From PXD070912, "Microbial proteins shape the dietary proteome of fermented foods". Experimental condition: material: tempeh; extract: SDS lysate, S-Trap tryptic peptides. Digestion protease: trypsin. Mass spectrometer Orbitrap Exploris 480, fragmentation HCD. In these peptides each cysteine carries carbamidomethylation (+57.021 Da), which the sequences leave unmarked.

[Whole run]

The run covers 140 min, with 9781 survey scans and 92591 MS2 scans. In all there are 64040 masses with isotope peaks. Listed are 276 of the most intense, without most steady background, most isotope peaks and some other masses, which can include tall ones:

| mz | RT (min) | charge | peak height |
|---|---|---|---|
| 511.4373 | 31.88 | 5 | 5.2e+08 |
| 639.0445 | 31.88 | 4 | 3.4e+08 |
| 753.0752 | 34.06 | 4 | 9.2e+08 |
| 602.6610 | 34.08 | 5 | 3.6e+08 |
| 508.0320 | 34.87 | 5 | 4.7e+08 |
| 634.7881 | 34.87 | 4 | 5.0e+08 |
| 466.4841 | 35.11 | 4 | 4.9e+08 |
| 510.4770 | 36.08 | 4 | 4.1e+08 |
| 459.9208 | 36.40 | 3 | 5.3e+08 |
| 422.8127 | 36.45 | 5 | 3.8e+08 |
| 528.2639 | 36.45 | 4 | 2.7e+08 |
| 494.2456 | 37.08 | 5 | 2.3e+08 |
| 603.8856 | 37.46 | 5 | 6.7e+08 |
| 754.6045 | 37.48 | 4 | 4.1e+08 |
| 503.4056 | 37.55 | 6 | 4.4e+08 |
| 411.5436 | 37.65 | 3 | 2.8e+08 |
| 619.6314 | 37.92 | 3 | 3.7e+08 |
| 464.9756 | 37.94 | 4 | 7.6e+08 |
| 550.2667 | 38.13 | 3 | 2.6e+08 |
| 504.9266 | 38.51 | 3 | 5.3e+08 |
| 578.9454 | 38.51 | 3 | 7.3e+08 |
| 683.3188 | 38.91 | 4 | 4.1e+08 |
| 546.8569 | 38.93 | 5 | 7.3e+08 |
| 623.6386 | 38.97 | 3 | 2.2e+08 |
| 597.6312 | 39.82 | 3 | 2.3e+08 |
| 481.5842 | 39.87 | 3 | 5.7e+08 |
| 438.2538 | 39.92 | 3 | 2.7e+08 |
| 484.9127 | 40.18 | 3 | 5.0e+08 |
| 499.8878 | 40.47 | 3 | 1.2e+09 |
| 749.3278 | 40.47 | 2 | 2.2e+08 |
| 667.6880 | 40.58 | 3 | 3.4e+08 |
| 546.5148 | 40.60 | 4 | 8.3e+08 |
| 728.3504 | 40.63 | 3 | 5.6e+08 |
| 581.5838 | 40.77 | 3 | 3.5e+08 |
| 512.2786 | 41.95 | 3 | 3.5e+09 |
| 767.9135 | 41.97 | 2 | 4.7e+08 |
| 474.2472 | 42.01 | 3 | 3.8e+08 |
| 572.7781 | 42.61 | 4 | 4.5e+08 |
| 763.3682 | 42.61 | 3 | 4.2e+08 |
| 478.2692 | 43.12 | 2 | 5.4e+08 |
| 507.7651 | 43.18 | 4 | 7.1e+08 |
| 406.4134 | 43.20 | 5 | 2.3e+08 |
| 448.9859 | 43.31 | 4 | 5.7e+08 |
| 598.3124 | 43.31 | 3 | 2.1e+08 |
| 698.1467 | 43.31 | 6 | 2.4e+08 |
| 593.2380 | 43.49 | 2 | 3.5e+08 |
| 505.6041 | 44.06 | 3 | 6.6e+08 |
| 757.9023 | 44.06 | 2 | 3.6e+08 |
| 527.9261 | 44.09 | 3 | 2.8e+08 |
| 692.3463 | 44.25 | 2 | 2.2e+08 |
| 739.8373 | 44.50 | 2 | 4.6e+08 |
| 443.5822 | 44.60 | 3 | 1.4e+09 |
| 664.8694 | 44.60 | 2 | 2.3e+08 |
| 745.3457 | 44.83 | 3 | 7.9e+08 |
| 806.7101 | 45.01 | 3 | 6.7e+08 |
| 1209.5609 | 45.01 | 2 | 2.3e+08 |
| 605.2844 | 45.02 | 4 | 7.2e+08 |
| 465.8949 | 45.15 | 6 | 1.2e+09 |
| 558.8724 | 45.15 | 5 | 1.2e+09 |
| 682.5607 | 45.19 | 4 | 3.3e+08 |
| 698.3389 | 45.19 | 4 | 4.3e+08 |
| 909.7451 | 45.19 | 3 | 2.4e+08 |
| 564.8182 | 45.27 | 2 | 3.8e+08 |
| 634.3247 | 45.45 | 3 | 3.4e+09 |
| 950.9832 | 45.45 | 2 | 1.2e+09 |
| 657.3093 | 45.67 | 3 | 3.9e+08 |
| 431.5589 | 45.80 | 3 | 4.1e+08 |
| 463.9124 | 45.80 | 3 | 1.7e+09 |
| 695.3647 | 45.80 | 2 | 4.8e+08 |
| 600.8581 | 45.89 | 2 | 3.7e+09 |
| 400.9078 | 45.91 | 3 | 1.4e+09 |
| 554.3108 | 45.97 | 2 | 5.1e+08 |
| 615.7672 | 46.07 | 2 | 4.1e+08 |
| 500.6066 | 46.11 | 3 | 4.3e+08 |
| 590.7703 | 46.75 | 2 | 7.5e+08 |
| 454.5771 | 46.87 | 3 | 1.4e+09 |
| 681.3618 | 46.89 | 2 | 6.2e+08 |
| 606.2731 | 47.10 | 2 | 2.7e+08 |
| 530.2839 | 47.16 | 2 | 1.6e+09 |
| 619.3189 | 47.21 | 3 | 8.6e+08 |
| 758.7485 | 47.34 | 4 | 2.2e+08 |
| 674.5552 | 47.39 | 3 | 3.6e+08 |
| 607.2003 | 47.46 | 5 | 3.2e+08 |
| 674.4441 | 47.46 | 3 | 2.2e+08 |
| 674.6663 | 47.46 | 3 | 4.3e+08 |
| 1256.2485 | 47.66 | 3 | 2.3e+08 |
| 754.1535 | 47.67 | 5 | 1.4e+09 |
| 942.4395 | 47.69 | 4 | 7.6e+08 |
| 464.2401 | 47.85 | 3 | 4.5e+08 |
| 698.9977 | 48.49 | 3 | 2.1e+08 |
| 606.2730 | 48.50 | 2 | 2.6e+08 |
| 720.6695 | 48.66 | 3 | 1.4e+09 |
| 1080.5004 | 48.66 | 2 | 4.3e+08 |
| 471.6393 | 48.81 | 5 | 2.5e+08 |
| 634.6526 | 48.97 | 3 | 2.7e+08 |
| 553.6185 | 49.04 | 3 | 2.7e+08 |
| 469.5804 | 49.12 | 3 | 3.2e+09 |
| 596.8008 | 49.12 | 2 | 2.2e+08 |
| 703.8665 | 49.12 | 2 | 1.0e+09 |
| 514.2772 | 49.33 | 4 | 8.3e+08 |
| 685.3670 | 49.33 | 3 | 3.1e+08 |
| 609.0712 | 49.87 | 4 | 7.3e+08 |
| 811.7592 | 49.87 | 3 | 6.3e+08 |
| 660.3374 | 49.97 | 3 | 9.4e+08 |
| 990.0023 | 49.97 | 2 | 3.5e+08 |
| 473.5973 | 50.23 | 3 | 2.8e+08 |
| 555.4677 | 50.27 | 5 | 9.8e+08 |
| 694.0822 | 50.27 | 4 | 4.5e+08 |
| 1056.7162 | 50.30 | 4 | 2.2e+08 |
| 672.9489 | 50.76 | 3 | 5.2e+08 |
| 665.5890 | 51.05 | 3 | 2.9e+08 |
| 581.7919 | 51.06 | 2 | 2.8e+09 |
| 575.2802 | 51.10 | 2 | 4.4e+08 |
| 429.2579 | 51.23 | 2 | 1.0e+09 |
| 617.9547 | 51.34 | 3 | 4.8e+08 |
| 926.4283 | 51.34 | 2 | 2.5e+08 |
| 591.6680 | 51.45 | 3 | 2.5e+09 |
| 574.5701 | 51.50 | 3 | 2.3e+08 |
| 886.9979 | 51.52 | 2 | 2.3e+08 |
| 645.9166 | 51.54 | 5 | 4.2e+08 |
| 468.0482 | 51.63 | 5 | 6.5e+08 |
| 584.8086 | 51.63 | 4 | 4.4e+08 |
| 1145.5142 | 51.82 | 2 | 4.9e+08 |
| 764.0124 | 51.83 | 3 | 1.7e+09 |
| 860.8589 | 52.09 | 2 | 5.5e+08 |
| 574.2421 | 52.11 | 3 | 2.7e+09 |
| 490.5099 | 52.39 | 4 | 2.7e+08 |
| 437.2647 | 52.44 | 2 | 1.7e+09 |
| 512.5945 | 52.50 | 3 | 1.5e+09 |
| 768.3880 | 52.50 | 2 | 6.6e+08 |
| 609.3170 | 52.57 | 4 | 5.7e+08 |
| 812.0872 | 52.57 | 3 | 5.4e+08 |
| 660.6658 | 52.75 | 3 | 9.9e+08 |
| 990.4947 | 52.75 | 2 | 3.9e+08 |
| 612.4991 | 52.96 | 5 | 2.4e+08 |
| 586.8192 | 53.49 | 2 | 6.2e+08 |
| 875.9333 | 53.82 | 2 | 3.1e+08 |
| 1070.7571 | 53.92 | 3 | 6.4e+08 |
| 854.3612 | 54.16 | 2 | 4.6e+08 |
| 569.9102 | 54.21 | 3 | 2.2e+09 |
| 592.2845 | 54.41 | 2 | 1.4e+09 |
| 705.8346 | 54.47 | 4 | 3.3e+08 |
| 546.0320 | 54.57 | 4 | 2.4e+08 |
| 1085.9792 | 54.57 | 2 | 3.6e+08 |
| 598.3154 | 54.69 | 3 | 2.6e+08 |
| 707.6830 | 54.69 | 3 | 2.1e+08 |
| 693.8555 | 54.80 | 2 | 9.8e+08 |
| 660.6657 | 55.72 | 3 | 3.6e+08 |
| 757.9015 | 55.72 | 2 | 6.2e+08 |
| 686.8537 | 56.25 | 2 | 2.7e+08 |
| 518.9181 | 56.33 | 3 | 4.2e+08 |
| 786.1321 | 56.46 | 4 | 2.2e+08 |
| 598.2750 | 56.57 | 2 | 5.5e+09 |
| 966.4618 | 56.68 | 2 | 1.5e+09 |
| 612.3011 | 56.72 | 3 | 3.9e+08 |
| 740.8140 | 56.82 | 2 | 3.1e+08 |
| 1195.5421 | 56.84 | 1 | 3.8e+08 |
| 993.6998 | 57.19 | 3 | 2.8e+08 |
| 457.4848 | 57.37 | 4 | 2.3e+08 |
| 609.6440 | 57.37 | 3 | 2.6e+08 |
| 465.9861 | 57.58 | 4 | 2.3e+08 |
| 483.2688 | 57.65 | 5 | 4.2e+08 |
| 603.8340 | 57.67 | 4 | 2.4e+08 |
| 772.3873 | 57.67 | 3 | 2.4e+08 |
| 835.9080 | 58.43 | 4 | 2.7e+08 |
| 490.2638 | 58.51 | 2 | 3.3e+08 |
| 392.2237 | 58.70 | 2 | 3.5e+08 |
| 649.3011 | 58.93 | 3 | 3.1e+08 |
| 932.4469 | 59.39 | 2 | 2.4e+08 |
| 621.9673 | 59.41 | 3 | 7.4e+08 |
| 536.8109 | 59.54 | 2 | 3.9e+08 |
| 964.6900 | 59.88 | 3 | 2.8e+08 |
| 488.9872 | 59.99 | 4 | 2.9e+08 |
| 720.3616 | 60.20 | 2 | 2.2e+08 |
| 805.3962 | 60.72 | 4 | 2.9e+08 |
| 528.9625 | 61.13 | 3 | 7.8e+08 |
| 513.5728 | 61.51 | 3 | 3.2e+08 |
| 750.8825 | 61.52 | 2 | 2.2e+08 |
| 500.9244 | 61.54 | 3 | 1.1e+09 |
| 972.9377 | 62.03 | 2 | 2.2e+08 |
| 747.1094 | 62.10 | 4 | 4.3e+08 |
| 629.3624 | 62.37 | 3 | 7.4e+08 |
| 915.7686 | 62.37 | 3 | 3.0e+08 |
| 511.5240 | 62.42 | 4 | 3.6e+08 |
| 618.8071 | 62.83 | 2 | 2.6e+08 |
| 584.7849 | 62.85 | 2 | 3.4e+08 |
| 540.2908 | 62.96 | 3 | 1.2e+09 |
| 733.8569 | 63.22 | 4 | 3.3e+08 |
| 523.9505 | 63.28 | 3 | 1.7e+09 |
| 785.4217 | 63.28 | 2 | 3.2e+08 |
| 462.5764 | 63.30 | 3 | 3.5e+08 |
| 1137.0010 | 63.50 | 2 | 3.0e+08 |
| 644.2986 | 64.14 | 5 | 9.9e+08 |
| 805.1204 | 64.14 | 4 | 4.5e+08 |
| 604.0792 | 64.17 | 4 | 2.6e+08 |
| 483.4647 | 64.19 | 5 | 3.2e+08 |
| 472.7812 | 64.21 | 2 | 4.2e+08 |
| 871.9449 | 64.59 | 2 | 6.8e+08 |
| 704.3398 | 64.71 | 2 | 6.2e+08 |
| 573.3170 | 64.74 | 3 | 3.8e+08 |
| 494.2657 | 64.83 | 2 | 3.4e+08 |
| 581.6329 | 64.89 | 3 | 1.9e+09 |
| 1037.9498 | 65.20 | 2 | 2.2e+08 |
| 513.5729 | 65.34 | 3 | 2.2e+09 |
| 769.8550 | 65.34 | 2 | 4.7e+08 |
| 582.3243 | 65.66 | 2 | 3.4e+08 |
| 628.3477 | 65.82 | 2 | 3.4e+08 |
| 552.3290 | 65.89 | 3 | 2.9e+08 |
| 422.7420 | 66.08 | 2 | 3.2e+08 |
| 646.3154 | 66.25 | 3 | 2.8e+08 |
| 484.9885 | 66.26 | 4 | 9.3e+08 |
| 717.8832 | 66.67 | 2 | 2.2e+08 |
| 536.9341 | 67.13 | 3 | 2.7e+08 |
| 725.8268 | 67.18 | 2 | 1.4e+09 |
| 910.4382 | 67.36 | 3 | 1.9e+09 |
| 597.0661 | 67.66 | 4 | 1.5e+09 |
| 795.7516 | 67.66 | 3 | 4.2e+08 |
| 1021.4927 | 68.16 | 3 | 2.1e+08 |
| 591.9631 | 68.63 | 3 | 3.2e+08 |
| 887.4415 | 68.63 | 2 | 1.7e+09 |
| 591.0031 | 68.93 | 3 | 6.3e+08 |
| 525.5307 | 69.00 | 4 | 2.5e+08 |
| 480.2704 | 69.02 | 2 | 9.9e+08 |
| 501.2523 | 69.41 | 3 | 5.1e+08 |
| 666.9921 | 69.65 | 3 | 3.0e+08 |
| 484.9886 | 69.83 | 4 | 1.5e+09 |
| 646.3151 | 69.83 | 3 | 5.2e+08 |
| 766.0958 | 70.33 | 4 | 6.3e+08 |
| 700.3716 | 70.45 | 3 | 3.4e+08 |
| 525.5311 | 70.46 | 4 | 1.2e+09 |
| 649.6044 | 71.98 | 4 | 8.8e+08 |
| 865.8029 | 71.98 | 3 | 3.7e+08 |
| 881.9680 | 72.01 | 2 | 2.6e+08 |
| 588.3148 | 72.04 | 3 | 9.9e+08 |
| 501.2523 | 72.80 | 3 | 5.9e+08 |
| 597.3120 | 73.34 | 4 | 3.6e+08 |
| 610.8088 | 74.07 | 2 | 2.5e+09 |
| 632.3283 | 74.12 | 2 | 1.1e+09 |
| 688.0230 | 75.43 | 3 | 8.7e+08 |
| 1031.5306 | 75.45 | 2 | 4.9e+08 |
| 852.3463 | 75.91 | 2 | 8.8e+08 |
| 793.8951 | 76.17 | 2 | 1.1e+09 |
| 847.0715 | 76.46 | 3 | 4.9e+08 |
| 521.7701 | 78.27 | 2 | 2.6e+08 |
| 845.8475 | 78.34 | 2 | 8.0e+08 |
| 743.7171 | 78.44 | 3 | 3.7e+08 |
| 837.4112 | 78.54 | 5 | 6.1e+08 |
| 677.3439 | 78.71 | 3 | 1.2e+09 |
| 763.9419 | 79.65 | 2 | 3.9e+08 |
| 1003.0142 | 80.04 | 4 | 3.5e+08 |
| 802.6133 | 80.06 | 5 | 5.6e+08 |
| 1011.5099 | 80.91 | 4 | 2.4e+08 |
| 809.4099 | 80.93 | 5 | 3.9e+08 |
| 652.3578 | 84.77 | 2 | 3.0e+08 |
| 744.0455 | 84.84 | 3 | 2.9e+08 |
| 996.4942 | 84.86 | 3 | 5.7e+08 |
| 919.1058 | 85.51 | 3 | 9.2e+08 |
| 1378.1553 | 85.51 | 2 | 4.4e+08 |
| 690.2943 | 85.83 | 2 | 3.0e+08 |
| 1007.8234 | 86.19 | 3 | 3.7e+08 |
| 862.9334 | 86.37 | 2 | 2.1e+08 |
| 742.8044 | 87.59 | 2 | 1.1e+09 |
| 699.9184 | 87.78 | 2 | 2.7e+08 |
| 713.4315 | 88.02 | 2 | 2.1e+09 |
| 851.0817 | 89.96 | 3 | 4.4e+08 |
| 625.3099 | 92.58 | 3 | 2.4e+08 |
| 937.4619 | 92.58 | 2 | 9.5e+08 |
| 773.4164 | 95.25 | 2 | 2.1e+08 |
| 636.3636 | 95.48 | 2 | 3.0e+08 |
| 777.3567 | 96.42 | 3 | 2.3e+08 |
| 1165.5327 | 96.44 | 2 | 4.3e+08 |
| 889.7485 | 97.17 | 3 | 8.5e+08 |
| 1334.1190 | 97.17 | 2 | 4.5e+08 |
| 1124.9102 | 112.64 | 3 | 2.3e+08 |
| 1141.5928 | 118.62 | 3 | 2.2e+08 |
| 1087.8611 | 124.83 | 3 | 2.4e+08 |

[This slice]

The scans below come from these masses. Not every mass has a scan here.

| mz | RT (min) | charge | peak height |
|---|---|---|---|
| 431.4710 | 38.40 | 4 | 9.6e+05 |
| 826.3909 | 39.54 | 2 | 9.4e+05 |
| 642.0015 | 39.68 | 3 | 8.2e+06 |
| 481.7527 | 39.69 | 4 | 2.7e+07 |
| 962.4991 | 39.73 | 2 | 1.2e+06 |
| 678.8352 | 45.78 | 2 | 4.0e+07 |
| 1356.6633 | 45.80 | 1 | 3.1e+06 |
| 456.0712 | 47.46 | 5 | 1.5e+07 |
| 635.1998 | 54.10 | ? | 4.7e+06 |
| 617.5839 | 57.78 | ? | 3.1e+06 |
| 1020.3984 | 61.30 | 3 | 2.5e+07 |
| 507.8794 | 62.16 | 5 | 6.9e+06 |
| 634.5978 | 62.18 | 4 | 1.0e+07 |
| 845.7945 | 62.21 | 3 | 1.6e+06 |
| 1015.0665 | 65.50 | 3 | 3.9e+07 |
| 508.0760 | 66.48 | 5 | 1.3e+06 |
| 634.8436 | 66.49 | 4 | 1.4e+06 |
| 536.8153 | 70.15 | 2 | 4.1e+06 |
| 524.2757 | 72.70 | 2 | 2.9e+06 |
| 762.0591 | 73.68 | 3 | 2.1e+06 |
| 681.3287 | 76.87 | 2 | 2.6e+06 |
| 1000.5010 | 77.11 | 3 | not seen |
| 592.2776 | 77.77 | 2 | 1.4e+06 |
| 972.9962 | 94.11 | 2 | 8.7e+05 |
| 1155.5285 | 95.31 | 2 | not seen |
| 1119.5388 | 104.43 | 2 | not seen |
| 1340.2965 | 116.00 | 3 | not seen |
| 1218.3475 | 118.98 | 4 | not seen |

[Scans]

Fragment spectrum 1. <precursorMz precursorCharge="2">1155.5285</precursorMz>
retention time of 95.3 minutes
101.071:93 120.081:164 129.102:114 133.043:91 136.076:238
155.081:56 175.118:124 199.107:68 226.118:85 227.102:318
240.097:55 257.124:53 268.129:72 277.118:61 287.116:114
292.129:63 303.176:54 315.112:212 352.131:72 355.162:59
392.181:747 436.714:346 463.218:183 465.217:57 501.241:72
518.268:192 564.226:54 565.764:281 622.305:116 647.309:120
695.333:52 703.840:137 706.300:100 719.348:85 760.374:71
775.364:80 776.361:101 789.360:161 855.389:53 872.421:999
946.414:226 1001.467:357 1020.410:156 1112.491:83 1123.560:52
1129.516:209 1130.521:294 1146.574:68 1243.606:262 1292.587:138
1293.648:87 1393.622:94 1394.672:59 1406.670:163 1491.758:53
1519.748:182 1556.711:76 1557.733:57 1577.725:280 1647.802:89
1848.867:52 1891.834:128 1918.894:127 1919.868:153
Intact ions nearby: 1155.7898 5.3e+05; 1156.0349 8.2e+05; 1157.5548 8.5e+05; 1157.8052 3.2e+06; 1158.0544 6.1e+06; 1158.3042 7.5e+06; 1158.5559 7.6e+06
Interpreted peaks: 101.071 [imm(Q)], 120.081 [imm(F)], 277.118 [y2-H2O], 392.181 [y3], 463.218 [y4], 1556.711 [b14], 1918.894 [b18]
Peptide: GKQQEEENEGSNILSGFAPEF
Confidence: 0.60
Could also be: something unlisted (confidence 0.40)

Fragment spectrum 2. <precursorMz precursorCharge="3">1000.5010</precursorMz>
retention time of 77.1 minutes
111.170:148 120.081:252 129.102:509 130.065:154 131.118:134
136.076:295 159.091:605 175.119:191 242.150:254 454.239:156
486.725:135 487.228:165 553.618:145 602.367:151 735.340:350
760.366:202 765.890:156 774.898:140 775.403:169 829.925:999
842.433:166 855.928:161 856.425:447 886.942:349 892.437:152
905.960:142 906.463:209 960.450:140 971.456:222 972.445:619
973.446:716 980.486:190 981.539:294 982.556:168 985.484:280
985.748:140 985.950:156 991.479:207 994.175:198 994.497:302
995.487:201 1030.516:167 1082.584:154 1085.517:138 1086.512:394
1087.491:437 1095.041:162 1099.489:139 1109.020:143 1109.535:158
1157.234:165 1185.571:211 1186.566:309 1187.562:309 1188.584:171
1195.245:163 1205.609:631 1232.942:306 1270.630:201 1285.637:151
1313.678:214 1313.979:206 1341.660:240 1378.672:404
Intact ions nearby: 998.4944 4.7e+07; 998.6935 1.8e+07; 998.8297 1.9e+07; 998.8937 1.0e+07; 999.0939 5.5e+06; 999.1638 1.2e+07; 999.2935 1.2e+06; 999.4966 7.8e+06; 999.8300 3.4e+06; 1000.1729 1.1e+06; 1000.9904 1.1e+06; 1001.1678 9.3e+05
Interpreted peaks: nothing assigned
Peptide: no peptide assigned

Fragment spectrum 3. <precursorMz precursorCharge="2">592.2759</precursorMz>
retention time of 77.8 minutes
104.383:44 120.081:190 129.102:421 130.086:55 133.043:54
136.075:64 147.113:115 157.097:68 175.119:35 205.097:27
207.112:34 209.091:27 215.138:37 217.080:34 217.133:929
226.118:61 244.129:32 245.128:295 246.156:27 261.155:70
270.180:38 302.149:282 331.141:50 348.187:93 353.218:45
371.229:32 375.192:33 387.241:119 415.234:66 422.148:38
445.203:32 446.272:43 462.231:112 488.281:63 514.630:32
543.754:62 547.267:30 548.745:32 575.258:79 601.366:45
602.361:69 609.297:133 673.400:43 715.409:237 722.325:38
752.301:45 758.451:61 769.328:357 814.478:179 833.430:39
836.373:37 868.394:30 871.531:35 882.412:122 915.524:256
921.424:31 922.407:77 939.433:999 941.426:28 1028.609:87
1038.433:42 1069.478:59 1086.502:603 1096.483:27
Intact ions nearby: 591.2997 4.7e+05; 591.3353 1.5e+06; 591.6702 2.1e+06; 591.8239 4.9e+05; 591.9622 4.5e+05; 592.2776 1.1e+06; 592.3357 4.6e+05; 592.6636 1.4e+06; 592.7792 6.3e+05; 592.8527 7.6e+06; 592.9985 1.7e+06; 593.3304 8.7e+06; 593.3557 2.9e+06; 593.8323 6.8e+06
Interpreted peaks: 120.081 [imm(F)], 129.102 [y1-H2O], 130.086 [y1-NH3], 133.043 [imm(C(cam))], 147.113 [y1], 205.097 [int. FG], 217.133 [a2], 244.129 [y2-NH3], 245.128 [b2], 261.155 [y2], 302.149 [b3], 331.141 [int. GLC], 348.187 [y3], 387.241 [a4], 415.234 [b4], 422.148 [int. CFN], 445.203 [y4-NH3], 462.231 [y4], 543.754 [y9++], 547.267 [a5], 575.258 [b5], 609.297 [y5], 722.325 [b6], 752.301 [y6-NH3], 769.328 [y6], 836.373 [b7], 882.412 [y7], 921.424 [y8-H2O], 922.407 [y8-NH3], 939.433 [y8], 1069.478 [y9-NH3], 1086.502 [y9]
Peptide: PFGLCFNSNK
Confidence: 0.90

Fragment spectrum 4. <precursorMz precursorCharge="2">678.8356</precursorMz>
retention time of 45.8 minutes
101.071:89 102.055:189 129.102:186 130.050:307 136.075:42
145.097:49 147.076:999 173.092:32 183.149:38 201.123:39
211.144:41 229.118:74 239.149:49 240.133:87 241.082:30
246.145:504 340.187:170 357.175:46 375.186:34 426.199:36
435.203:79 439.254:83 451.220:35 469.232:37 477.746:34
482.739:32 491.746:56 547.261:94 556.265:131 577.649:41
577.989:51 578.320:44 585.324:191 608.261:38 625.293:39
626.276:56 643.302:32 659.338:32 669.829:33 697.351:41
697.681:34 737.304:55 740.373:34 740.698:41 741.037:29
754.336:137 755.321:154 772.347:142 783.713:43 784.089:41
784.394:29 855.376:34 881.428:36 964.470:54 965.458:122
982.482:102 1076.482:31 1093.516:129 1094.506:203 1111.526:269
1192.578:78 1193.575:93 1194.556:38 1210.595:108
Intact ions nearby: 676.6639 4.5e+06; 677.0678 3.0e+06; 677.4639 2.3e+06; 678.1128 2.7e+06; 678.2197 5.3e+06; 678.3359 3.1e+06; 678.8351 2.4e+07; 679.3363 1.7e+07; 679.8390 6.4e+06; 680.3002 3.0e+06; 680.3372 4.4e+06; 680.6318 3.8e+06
Interpreted peaks: 101.071 [a1], 102.055 [imm(E)], 130.050 [y1-NH3], 147.076 [y1], 183.149 [int. PL-CO], 211.144 [int. PL], 229.118 [y2-NH3], 239.149 [b2-H2O], 240.133 [b2-NH3], 246.145 [y2], 340.187 [int. EPL], 357.175 [y3-H2O], 375.186 [y3], 426.199 [b7-H2O++], 435.203 [b7++], 439.254 [int. PLEV], 469.232 [int. EEPL], 482.739 [b8-H2O++], 491.746 [b8++], 547.261 [b9-H2O++], 556.265 [b9++], 585.324 [y5], 625.293 [b5-H2O], 626.276 [b5-NH3], 643.302 [b5], 669.829 [p-H2O++], 754.336 [b6-H2O], 755.321 [b6-NH3], 772.347 [b6], 964.470 [b8-H2O], 965.458 [b8-NH3], 982.482 [b8], 1093.516 [b9-H2O], 1094.506 [b9-NH3], 1111.526 [b9], 1192.578 [b10-H2O], 1193.575 [b10-NH3], 1210.595 [b10]
Peptide: QKQEEEPLEVQ
Confidence: 0.99

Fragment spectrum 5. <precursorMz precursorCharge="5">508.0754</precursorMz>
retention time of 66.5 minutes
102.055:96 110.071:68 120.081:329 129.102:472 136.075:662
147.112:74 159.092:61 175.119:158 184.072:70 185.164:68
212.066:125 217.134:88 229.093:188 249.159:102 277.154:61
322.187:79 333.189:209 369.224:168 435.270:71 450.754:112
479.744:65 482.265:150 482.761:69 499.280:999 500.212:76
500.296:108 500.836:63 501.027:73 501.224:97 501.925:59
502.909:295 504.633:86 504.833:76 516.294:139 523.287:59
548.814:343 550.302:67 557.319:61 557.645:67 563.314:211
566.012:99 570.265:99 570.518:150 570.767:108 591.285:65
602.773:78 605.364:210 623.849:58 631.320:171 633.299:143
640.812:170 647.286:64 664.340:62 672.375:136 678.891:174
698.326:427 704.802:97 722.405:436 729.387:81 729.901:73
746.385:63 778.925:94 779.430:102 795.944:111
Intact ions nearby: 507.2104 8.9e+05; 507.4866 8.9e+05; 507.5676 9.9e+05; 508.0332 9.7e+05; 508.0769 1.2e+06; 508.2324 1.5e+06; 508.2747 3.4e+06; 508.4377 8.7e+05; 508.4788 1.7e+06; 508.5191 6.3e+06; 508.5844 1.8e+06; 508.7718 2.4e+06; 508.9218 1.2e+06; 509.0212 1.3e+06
Interpreted peaks: 110.071 [imm(H)], 129.102 [y1-H2O], 136.075 [imm(Y)], 147.112 [y1], 523.287 [b6-H2O], 557.319 [y14+++], 623.849 [y10++], 672.375 [y11++], 729.387 [y12++], 778.925 [y13++], 779.430 [y13++ iso1]
Peptide: IPAGTTYYLVNPHDHQN[Deamidated]LKIIK
Confidence: 0.60
Could also be: IPAGTTYYLVNPHDHQ[Deamidated]NLKIIK (confidence 0.25); something unlisted (confidence 0.15)

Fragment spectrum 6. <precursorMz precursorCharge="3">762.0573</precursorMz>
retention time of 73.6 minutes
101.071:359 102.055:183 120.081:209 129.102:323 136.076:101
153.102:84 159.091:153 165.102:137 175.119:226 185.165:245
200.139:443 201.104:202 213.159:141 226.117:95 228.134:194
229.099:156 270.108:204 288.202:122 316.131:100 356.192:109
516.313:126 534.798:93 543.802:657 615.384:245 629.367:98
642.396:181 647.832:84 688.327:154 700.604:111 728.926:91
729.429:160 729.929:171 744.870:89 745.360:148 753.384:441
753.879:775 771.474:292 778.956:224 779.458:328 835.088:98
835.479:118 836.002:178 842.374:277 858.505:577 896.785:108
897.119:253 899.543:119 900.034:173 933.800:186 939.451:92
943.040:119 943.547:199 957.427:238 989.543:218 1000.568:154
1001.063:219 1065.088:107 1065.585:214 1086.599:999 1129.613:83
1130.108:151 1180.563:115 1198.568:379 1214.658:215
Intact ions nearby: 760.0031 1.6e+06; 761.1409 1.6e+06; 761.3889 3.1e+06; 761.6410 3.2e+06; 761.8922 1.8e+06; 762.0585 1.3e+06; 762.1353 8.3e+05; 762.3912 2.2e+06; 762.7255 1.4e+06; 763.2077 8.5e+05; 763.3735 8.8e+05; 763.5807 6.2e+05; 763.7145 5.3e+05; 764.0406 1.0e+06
Interpreted peaks: nothing assigned
Peptide: unidentified

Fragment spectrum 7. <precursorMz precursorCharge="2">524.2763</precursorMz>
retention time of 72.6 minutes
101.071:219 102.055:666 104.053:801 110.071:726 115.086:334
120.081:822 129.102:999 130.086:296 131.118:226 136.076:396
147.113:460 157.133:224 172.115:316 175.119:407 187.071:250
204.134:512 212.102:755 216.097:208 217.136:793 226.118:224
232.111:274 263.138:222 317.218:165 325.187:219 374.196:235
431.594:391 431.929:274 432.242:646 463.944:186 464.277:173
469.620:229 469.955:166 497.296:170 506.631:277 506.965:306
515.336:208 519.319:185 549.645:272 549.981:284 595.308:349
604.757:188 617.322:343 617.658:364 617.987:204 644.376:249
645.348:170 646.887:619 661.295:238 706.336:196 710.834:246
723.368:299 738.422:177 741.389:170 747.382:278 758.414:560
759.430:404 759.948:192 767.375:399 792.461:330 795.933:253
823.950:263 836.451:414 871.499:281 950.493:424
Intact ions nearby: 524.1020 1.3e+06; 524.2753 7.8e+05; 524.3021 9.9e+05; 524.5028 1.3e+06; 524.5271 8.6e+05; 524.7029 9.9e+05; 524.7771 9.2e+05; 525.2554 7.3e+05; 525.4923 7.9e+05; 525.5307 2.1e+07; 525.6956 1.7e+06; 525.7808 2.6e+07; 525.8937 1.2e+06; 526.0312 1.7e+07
Interpreted peaks: 101.071 [imm(Q)], 129.102 [y1-H2O], 130.086 [y1-NH3], 136.076 [imm(Y)], 147.113 [y1], 212.102 [b2], 325.187 [b3], 432.242 [y4], 595.308 [y5], 706.336 [y6-NH3], 723.368 [y6], 836.451 [y7], 950.493 [y8]
Peptide: PNIQYPSTK
Confidence: 0.99

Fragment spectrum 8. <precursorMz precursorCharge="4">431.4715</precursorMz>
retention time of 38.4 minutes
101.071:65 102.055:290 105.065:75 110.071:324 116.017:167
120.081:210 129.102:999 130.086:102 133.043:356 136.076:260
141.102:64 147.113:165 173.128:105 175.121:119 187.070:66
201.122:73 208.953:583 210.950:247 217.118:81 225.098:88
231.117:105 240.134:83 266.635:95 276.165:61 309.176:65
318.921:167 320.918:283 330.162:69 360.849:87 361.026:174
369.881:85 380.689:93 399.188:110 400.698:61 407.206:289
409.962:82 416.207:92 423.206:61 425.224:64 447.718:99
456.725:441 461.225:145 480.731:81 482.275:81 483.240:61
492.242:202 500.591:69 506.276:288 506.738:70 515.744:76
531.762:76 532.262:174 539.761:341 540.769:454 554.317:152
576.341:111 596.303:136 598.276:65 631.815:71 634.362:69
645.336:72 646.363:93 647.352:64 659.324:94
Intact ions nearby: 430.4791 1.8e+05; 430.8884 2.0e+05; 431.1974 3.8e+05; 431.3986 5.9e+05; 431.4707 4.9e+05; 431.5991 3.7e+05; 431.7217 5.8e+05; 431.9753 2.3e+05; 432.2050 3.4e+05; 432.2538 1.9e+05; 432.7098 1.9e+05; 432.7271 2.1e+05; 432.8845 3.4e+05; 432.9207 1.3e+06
Interpreted peaks: 102.055 [imm(E)], 110.071 [imm(H)], 175.121 [y1], 225.098 [b2], 231.117 [b4++], 266.635 [b5++], 276.165 [y2], 309.176 [y5-NH3++], 407.206 [y3], 416.207 [b8++], 461.225 [b4], 480.731 [b9++], 483.240 [b13+++], 506.276 [y4], 532.262 [b5], 539.761 [y9++], 596.303 [y10++], 631.815 [y11++], 634.362 [y5], 645.336 [b6]
Peptide: SHVHALGEEEKVMTR
Confidence: 0.99

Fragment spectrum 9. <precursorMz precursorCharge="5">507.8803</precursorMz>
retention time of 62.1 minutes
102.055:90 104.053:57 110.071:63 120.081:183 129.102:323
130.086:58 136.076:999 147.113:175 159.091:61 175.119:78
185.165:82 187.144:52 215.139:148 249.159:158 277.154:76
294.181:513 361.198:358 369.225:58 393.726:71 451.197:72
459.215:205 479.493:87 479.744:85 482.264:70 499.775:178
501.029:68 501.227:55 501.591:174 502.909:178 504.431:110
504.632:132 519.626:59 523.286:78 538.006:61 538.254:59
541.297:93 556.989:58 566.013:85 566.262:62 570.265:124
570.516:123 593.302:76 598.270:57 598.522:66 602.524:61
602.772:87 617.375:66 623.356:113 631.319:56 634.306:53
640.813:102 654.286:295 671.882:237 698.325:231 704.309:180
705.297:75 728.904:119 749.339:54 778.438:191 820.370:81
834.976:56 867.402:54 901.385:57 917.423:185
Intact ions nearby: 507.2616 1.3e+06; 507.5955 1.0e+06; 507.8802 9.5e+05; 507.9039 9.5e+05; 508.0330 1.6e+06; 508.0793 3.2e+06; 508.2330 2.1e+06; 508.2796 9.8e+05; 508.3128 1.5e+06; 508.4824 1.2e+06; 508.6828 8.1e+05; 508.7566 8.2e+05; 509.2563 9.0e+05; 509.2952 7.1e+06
Interpreted peaks: 110.071 [imm(H)], 129.102 [y1-H2O], 130.086 [y1-NH3], 136.076 [imm(Y)], 147.113 [y1], 187.144 [y3++], 523.286 [b6-H2O], 541.297 [b6], 556.989 [y14+++], 623.356 [y10++], 671.882 [y11++], 728.904 [y12++], 778.438 [y13++], 834.976 [y14++]
Peptide: IPAGTTYYLVNPHDHQNLKIIK
Confidence: 0.90

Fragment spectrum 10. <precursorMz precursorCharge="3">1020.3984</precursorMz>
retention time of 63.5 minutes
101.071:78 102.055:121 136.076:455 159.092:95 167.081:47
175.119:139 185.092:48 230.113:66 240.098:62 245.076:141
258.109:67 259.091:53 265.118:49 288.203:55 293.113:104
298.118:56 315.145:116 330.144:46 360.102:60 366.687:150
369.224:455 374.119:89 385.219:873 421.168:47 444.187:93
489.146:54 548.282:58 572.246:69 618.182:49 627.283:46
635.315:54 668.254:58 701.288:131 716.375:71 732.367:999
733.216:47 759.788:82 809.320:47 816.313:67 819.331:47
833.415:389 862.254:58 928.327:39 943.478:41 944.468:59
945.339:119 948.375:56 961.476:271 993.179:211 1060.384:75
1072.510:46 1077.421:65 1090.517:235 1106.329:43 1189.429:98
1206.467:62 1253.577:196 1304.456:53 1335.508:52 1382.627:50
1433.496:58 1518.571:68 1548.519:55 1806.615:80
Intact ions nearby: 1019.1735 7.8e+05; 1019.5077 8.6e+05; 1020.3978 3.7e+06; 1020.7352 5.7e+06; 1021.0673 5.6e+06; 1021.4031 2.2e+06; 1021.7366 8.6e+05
Interpreted peaks: 101.071 [imm(Q)], 102.055 [imm(E)], 136.076 [y2-NH3++], 159.092 [imm(W)], 167.081 [int. PS-H2O], 175.119 [y1], 185.092 [int. PS], 230.113 [int. QT], 240.098 [int. QE-H2O], 245.076 [int. ED], 258.109 [int. QE], 259.091 [int. EE], 265.118 [int. EY-CO], 293.113 [int. EY], 298.118 [b2-NH3], 315.145 [b2], 360.102 [int. DED], 366.687 [y6++], 374.119 [int. EDE], 385.219 [y3], 421.168 [int. YEQ], 444.187 [b3], 489.146 [int. EDED], 548.282 [y4], 572.246 [b4], 635.315 [y5], 701.288 [b5], 732.367 [y6], 816.313 [b6], 833.415 [y7], 928.327 [b7-NH3], 961.476 [y8], 1060.384 [b8], 1072.510 [y9-H2O], 1090.517 [y9], 1189.429 [b9], 1253.577 [y10], 1304.456 [b10], 1382.627 [y11], 1433.496 [b11], 1548.519 [b12], 1806.615 [b14]
Peptide: WQEQEDEDEDEDEEYEQTPSYPP[Oxidation]R
Confidence: 0.35
Could also be: WQEQEDEDEDEDEEYEQTPSYP[Oxidation]PR (confidence 0.35); something unlisted (confidence 0.30)

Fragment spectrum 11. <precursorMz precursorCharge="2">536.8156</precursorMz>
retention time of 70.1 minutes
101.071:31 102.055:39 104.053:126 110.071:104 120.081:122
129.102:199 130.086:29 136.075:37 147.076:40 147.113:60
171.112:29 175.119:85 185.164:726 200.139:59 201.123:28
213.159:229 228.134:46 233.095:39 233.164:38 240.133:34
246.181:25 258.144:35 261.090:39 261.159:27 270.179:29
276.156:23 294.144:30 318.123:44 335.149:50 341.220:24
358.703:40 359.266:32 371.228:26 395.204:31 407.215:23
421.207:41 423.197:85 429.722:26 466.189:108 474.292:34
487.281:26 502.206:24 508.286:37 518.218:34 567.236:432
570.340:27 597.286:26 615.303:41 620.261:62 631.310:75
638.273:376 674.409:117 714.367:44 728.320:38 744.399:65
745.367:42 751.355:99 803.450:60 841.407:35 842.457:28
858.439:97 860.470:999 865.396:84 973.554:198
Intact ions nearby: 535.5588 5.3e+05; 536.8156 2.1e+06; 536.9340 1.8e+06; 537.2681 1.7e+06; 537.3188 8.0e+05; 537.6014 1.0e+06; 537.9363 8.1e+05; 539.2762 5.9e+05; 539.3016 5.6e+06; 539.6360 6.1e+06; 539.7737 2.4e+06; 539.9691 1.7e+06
Interpreted peaks: 102.055 [imm(E)], 129.102 [y1-H2O], 130.086 [y1-NH3], 147.113 [y1], 171.112 [int. LG], 185.164 [a2], 201.123 [int. SL], 213.159 [b2], 246.181 [y2], 270.179 [b3], 359.266 [y3], 474.292 [y4], 487.281 [y9++], 674.409 [y6], 714.367 [b7], 803.450 [y7], 842.457 [y8-H2O], 860.470 [y8], 973.554 [y9]
Peptide: VLGESLDLVK
Confidence: 0.99
Probably mixed in: MEKELINLATMCR (3+, m/z 536.93): 175.119 [y1], 261.090 [b2], 335.149 [y2], 466.189 [y3], 567.236 [y4], 631.310 [b5], 638.273 [y5], 744.399 [b6], 751.355 [y6], 858.439 [b7], 865.396 [y7]

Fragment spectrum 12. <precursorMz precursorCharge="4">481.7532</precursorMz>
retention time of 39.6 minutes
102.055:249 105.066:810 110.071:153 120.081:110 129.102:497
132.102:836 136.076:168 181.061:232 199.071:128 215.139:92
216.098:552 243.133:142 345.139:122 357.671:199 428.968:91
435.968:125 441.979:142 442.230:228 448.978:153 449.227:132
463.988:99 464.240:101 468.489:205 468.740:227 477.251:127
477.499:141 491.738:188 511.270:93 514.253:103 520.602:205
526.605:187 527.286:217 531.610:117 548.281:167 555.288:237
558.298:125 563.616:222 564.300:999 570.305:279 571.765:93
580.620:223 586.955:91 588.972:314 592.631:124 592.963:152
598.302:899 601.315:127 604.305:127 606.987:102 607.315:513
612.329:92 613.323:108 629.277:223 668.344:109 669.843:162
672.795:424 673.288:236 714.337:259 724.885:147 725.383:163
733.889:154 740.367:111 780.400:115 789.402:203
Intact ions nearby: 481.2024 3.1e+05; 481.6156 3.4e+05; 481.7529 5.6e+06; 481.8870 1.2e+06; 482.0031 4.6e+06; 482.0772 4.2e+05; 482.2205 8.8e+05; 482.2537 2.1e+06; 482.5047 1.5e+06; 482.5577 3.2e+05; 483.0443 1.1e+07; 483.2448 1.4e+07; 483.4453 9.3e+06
Interpreted peaks: 102.055 [imm(E)], 110.071 [imm(H)], 132.102 [y1], 199.071 [b2-NH3], 216.098 [b2], 243.133 [y2-H2O], 345.139 [b3], 477.251 [p-H2O++++], 477.499 [p-NH3++++], 491.738 [y9++], 527.286 [y14+++], 531.610 [b14+++], 548.281 [y10++], 555.288 [b15+++], 570.305 [y15+++], 598.302 [b16+++], 612.329 [y11++], 669.843 [y12++], 724.885 [y13-H2O++], 725.383 [y13-NH3++], 733.889 [y13++], 740.367 [y6]
Peptide: SQELKDKLGGQHRDAEL
Confidence: 0.99

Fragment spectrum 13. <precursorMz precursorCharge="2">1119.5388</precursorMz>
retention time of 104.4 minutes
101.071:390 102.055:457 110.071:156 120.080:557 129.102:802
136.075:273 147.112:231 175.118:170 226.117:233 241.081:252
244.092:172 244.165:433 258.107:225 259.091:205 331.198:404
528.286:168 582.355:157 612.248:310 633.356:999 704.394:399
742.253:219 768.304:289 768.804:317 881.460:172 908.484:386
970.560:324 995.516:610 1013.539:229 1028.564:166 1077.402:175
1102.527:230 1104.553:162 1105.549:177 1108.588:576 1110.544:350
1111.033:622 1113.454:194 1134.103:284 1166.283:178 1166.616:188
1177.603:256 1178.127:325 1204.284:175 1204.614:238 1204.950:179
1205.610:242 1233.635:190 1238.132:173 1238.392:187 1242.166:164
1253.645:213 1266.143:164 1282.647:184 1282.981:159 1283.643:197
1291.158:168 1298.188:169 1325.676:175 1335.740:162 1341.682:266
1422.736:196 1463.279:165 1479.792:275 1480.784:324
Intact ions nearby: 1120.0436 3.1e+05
Interpreted peaks: 101.071 [a1], 102.055 [imm(E)], 120.080 [imm(F)], 129.102 [y1-H2O], 147.112 [y1], 241.081 [b2-NH3], 258.107 [b2], 633.356 [y5], 704.394 [y6], 742.253 [b6-NH3], 908.484 [y8], 995.516 [y9], 1108.588 [y10], 1335.740 [y12], 1422.736 [y13], 1479.792 [y14], 1480.784 [y14 iso1]
Peptide: QEEENEGSNILSGFAPEFLK
Confidence: 0.99

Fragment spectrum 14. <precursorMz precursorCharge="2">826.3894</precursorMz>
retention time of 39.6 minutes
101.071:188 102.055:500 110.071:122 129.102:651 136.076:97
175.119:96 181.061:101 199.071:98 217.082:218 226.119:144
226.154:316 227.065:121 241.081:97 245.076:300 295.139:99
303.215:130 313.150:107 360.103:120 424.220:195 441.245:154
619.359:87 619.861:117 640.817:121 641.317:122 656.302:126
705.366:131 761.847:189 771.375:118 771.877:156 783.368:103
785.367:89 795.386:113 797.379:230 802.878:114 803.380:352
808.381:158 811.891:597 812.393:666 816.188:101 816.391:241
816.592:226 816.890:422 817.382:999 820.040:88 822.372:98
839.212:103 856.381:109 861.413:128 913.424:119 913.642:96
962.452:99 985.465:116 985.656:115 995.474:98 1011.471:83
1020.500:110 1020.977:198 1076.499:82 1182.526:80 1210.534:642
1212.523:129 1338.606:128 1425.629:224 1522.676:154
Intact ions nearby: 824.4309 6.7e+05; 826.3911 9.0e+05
Interpreted peaks: nothing assigned
Peptide: no confident match

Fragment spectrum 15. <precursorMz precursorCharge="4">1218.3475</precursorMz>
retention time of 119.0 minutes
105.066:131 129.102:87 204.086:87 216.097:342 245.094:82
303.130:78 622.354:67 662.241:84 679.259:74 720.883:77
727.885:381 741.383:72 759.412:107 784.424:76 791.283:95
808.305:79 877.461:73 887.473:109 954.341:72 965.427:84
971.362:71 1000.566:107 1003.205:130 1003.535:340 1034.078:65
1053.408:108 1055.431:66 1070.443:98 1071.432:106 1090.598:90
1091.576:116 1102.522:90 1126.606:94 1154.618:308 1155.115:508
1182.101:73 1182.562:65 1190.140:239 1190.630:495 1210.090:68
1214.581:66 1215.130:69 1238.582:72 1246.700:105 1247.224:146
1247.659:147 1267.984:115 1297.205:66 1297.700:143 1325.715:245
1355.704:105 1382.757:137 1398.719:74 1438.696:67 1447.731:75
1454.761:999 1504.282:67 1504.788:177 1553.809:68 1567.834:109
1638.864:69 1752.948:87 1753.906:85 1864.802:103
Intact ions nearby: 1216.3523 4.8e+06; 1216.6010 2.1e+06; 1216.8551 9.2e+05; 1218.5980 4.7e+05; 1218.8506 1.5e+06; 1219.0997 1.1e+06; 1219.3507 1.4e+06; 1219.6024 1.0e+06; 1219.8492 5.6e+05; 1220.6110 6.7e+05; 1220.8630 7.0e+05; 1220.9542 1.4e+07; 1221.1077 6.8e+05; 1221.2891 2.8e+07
Interpreted peaks: nothing assigned
Peptide: unidentified

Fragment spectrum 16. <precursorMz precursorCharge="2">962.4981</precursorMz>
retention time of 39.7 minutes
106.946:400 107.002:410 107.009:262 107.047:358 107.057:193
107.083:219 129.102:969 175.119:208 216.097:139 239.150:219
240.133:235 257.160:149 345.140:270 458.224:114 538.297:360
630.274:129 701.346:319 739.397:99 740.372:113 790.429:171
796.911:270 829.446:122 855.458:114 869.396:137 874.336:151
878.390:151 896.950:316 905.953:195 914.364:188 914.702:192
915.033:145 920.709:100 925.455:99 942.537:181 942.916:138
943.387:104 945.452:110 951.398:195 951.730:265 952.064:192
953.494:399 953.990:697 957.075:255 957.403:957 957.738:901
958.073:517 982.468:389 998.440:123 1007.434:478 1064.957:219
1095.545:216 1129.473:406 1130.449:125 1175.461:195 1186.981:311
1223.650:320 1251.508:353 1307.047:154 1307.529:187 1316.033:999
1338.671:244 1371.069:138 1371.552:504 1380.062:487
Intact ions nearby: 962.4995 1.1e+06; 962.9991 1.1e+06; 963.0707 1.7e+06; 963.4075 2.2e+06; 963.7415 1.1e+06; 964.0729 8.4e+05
Same neutral mass as scan 12, in a different charge state and at about the same time. Recurring here: that scan's b2, b3 and y6.
Interpreted peaks: 216.097 [b2], 345.140 [b3], 458.224 [b4], 701.346 [b6], 739.397 [b13++], 740.372 [y6], 790.429 [y14++], 796.911 [b14++], 829.446 [b7], 896.950 [b16++], 925.455 [y8], 953.494 [p-H2O++], 953.990 [p-NH3++], 982.468 [y9], 1095.545 [y10], 1223.650 [y11], 1338.671 [y12]
Peptide: SQELKDKLGGQHRDAEL
Confidence: 0.99

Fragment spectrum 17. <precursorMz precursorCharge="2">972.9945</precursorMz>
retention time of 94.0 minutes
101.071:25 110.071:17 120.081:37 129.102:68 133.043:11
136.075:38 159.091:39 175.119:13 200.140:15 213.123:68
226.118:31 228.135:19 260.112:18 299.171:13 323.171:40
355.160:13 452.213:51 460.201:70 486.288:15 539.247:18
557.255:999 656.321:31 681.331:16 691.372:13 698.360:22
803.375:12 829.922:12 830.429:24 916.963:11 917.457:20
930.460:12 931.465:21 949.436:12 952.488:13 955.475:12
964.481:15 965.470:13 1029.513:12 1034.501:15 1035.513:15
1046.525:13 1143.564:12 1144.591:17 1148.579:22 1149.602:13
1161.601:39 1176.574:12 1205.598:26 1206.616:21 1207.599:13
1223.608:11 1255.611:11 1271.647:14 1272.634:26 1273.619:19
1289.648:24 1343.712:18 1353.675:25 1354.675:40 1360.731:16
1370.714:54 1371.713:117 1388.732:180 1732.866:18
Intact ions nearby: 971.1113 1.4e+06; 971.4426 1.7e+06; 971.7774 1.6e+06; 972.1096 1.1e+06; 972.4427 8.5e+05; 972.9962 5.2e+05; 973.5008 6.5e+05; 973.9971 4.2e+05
Interpreted peaks: 101.071 [a1], 120.081 [imm(F)], 200.140 [a2], 226.118 [int. PQ], 228.135 [b2], 323.171 [int. PPQ], 355.160 [int. PQE], 452.213 [int. PPQE], 460.201 [y4], 539.247 [y5-H2O], 557.255 [y5], 656.321 [y6], 681.331 [b6-NH3], 698.360 [b6], 964.481 [p-NH3++], 1029.513 [b9], 1148.579 [a10], 1176.574 [b10], 1271.647 [b11-H2O], 1272.634 [b11-NH3], 1289.648 [b11], 1360.731 [a12], 1370.714 [b12-H2O], 1371.713 [b12-NH3], 1388.732 [b12]
Peptide: QVKNNNPFSFLVPPQES
Confidence: 0.90

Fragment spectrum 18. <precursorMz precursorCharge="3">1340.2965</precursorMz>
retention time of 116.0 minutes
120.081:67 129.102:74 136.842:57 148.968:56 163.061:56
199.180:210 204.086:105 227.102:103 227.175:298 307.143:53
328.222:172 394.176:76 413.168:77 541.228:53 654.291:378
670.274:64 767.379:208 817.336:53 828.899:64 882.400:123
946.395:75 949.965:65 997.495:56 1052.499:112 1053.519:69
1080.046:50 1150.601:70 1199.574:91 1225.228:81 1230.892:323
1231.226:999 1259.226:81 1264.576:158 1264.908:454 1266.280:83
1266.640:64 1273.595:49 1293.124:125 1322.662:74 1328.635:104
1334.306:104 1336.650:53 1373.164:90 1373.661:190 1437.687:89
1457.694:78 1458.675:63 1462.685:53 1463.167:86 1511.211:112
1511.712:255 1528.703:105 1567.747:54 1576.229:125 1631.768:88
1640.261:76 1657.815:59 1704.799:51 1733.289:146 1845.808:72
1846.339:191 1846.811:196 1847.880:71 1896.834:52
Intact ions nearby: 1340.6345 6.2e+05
Interpreted peaks: 120.081 [imm(F)], 129.102 [y1-H2O], 199.180 [a2], 227.175 [b2], 307.143 [y2], 328.222 [b3], 394.176 [y3], 413.168 [int. PEGE], 541.228 [int. PEGEQ], 654.291 [y5], 767.379 [y6], 828.899 [y14++], 882.400 [y7], 949.965 [y16++], 997.495 [b9], 1052.499 [y9], 1080.046 [y18++], 1199.574 [y10], 1230.892 [y31+++], 1231.226 [y31+++ iso1], 1264.576 [y32+++], 1264.908 [y32+++ iso1], 1273.595 [b11], 1293.124 [y22++], 1328.635 [y11], 1334.306 [p-NH3+++], 1373.164 [y23++], 1373.661 [y23++ iso1], 1437.687 [y24++], 1511.211 [y25++], 1511.712 [y25++ iso1], 1528.703 [y13], 1845.808 [y31++], 1847.880 [b32-NH3++]
Peptide: LITPEGEQEFECPDDVFILEKAEEFGIDLPYSCK picked at isotope +1
Confidence: 0.85
Could also be: something unlisted (confidence 0.15)

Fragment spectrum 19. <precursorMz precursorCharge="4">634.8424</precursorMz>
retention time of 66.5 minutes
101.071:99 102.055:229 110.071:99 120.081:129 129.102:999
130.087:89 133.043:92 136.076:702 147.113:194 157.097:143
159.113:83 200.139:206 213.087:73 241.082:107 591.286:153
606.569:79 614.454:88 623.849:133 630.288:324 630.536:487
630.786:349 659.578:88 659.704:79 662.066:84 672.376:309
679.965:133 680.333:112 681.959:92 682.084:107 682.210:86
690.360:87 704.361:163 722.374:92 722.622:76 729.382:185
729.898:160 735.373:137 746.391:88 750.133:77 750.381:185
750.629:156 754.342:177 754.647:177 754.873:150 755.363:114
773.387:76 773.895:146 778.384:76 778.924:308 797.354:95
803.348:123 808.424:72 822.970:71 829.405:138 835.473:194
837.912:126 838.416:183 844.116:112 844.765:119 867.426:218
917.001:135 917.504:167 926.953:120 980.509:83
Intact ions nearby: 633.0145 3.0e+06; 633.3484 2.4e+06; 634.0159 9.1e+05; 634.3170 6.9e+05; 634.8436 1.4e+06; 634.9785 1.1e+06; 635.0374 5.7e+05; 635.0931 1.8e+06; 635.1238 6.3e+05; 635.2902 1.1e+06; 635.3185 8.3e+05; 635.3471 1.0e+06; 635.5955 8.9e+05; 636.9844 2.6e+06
Compared with scan 9, this peptide measures about 0.98 Da heavier. The peaks in common include scan 9's y1. Moved by the same mass, divided by the ion's charge: scan 9's y10++ to 623.849, y11++ to 672.376, y13++ to 778.924, y14++ to 835.473.
Interpreted peaks: 101.071 [imm(Q)], 110.071 [imm(H)], 129.102 [y1-H2O], 130.087 [y1-NH3], 136.076 [imm(Y)], 147.113 [y1], 606.569 [y21++++], 614.454 [y5], 623.849 [y10++], 672.376 [y11++], 704.361 [b7], 778.924 [y13++], 808.424 [y21+++], 835.473 [y14++], 867.426 [b8], 917.001 [y15++], 917.504 [y15++ iso1], 980.509 [b9]
Peptide: IPAGTTYYLVNPHDHQN[Deamidated]LKIIK
Confidence: 0.70
Could also be: IPAGTTYYLVNPHDHQ[Deamidated]NLKIIK (confidence 0.20)

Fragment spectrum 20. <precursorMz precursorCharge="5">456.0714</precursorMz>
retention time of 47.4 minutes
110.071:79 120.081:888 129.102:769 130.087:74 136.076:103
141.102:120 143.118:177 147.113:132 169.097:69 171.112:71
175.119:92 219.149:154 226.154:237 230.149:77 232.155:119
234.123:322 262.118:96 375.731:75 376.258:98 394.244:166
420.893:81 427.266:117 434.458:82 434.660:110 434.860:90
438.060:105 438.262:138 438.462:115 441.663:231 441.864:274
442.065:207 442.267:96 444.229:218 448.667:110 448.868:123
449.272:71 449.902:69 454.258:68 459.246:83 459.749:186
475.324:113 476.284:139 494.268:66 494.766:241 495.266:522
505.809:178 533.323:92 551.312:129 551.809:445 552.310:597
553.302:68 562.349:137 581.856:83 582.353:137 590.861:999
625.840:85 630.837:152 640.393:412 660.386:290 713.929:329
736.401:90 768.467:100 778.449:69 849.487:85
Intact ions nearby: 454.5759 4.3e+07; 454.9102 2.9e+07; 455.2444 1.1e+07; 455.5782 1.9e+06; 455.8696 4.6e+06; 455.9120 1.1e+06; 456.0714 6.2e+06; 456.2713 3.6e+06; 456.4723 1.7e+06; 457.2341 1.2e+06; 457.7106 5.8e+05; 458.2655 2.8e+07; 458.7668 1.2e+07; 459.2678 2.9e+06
Interpreted peaks: 110.071 [imm(H)], 120.081 [imm(F)], 129.102 [y1-H2O], 130.087 [y1-NH3], 141.102 [a2], 143.118 [int. GL-CO], 147.113 [y1], 169.097 [b2], 171.112 [int. GL], 226.154 [int. PK], 230.149 [int. TK], 375.731 [y7-H2O++], 376.258 [y3], 394.244 [b4], 427.266 [y12+++], 441.663 [y21^5], 441.864 [y21^5 iso1], 442.065 [y21^5 iso2], 442.267 [y21^5 iso3], 475.324 [y4], 476.284 [y13+++], 505.809 [y9++], 562.349 [y10++], 581.856 [y11-H2O++], 582.353 [y11-NH3++], 590.861 [y11++], 640.393 [y12++], 660.386 [y19+++], 713.929 [y13++], 736.401 [b8], 768.467 [y7], 849.487 [b9]
Peptide: APKPPSTGLFVGLNKGHVVTKK picked at isotope +1
Confidence: 0.99

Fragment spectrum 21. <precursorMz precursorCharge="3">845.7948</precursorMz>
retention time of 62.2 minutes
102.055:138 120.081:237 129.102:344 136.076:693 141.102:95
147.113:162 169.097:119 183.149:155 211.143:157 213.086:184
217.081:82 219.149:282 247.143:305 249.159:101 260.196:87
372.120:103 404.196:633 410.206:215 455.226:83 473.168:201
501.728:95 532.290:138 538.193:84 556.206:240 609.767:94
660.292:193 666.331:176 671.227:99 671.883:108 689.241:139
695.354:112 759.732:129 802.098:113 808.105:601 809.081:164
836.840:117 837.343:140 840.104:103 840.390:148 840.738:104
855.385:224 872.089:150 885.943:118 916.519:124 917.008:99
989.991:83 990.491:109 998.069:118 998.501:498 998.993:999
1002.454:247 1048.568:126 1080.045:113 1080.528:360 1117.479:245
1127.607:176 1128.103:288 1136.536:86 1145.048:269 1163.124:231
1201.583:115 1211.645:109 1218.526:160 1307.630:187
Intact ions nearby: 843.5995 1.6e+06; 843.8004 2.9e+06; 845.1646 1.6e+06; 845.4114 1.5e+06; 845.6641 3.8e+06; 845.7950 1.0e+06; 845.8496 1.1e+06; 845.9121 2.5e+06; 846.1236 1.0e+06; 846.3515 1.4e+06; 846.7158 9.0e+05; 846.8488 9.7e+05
Interpreted peaks: 129.102 [y1-H2O], 136.076 [imm(Y)], 147.113 [y1], 183.149 [a2], 211.143 [b2], 260.196 [y2], 671.883 [y11++], 808.105 [y21+++], 916.519 [y15++], 1048.568 [y17++], 1127.607 [y19++], 1128.103 [y19++ iso1], 1163.124 [y20++], 1211.645 [y21++]
Peptide: IPAGTTYYLVNPHDHQNLKIIK
Confidence: 0.90

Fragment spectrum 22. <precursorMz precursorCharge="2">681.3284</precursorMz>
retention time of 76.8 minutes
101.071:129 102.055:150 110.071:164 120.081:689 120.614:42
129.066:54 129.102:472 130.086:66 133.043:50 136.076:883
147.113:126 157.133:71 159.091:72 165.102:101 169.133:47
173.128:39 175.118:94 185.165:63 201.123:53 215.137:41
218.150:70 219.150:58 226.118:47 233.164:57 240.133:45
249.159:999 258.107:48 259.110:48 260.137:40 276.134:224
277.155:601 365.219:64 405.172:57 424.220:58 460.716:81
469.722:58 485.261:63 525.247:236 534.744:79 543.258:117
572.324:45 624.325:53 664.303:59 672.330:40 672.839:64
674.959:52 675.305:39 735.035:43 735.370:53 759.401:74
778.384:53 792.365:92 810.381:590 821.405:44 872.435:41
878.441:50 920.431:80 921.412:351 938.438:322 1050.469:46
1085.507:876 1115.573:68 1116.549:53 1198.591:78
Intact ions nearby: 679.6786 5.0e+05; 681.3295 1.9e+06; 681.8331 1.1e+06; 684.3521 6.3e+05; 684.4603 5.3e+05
Interpreted peaks: 101.071 [imm(Q)], 102.055 [imm(E)], 120.081 [imm(F)], 129.102 [y1-H2O], 130.086 [y1-NH3], 133.043 [imm(C(cam))], 136.076 [imm(Y)], 147.113 [y1], 201.123 [y2-NH3], 218.150 [y2], 249.159 [a2], 258.107 [int. QE], 276.134 [int. FQ], 277.155 [b2], 365.219 [y3], 424.220 [b3], 460.716 [y8-H2O++], 469.722 [y8++], 525.247 [y4], 534.744 [y9-NH3++], 543.258 [y9++], 664.303 [b5-NH3], 672.330 [p-H2O++], 792.365 [y7-H2O], 810.381 [y7], 920.431 [y8-H2O], 921.412 [y8-NH3], 938.438 [y8], 1085.507 [y9], 1198.591 [y10]
Peptide: YLFQEGVCFAK
Confidence: 0.98

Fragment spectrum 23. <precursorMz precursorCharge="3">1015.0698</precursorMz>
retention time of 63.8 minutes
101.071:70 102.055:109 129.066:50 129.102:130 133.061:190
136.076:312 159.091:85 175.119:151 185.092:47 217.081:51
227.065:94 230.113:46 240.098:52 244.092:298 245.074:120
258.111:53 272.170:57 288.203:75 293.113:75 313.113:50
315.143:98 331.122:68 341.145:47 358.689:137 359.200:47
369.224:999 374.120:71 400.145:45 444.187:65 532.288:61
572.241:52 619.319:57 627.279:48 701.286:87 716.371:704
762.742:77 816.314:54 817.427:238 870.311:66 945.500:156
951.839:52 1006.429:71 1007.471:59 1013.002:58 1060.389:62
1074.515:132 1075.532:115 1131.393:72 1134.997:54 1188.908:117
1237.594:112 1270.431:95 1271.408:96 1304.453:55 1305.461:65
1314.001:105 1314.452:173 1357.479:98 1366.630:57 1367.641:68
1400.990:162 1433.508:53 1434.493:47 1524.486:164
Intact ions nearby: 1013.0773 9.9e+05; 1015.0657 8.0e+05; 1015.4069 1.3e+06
Interpreted peaks: 101.071 [imm(Q)], 102.055 [imm(E)], 136.076 [imm(Y)], 159.091 [imm(W)], 175.119 [y1], 185.092 [int. PS], 230.113 [int. QT], 272.170 [y2], 293.113 [int. EY], 315.143 [b2], 358.689 [y6++], 369.224 [y3], 374.120 [int. EDE], 444.187 [b3], 532.288 [y4], 572.241 [b4], 619.319 [y5], 701.286 [b5], 716.371 [y6], 816.314 [b6], 817.427 [y7], 1060.389 [b8], 1074.515 [y9], 1237.594 [y10], 1304.453 [b10], 1305.461 [b10 iso1], 1366.630 [y11], 1367.641 [y11 iso1], 1433.508 [b11]
Peptide: WQEQEDEDEDEDEEYEQTPSYPPR
Confidence: 0.99

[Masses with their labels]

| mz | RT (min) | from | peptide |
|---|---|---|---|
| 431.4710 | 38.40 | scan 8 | SHVHALGEEEKVMTR |
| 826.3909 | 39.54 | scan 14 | no label |
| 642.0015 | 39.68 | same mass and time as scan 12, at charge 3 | SQELKDKLGGQHRDAEL |
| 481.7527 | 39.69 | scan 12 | SQELKDKLGGQHRDAEL |
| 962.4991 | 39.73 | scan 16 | SQELKDKLGGQHRDAEL |
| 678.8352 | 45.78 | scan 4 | QKQEEEPLEVQ |
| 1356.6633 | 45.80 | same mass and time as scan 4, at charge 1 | QKQEEEPLEVQ |
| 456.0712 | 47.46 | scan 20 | APKPPSTGLFVGLNKGHVVTKK picked at isotope +1 |
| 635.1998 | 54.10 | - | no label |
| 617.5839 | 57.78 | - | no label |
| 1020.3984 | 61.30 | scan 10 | WQEQEDEDEDEDEEYEQTPSYPP[Oxidation]R (only a guess) |
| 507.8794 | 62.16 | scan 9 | IPAGTTYYLVNPHDHQNLKIIK |
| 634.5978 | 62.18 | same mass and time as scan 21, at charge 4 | IPAGTTYYLVNPHDHQNLKIIK |
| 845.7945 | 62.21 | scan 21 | IPAGTTYYLVNPHDHQNLKIIK |
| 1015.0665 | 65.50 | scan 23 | WQEQEDEDEDEDEEYEQTPSYPPR |
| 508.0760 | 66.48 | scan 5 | IPAGTTYYLVNPHDHQN[Deamidated]LKIIK (uncertain) |
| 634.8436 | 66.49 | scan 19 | IPAGTTYYLVNPHDHQN[Deamidated]LKIIK (site uncertain) |
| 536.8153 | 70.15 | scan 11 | VLGESLDLVK |
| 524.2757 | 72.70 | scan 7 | PNIQYPSTK |
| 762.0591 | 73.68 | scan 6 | no label |
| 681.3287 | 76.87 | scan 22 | YLFQEGVCFAK |
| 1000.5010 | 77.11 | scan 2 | no label |
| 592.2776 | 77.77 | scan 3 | PFGLCFNSNK |
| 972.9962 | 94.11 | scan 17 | QVKNNNPFSFLVPPQES |
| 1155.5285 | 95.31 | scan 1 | GKQQEEENEGSNILSGFAPEF (uncertain) |
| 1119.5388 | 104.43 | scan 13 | QEEENEGSNILSGFAPEFLK |
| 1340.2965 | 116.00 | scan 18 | LITPEGEQEFECPDDVFILEKAEEFGIDLPYSCK picked at isotope +1 |
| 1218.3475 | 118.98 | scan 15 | no label |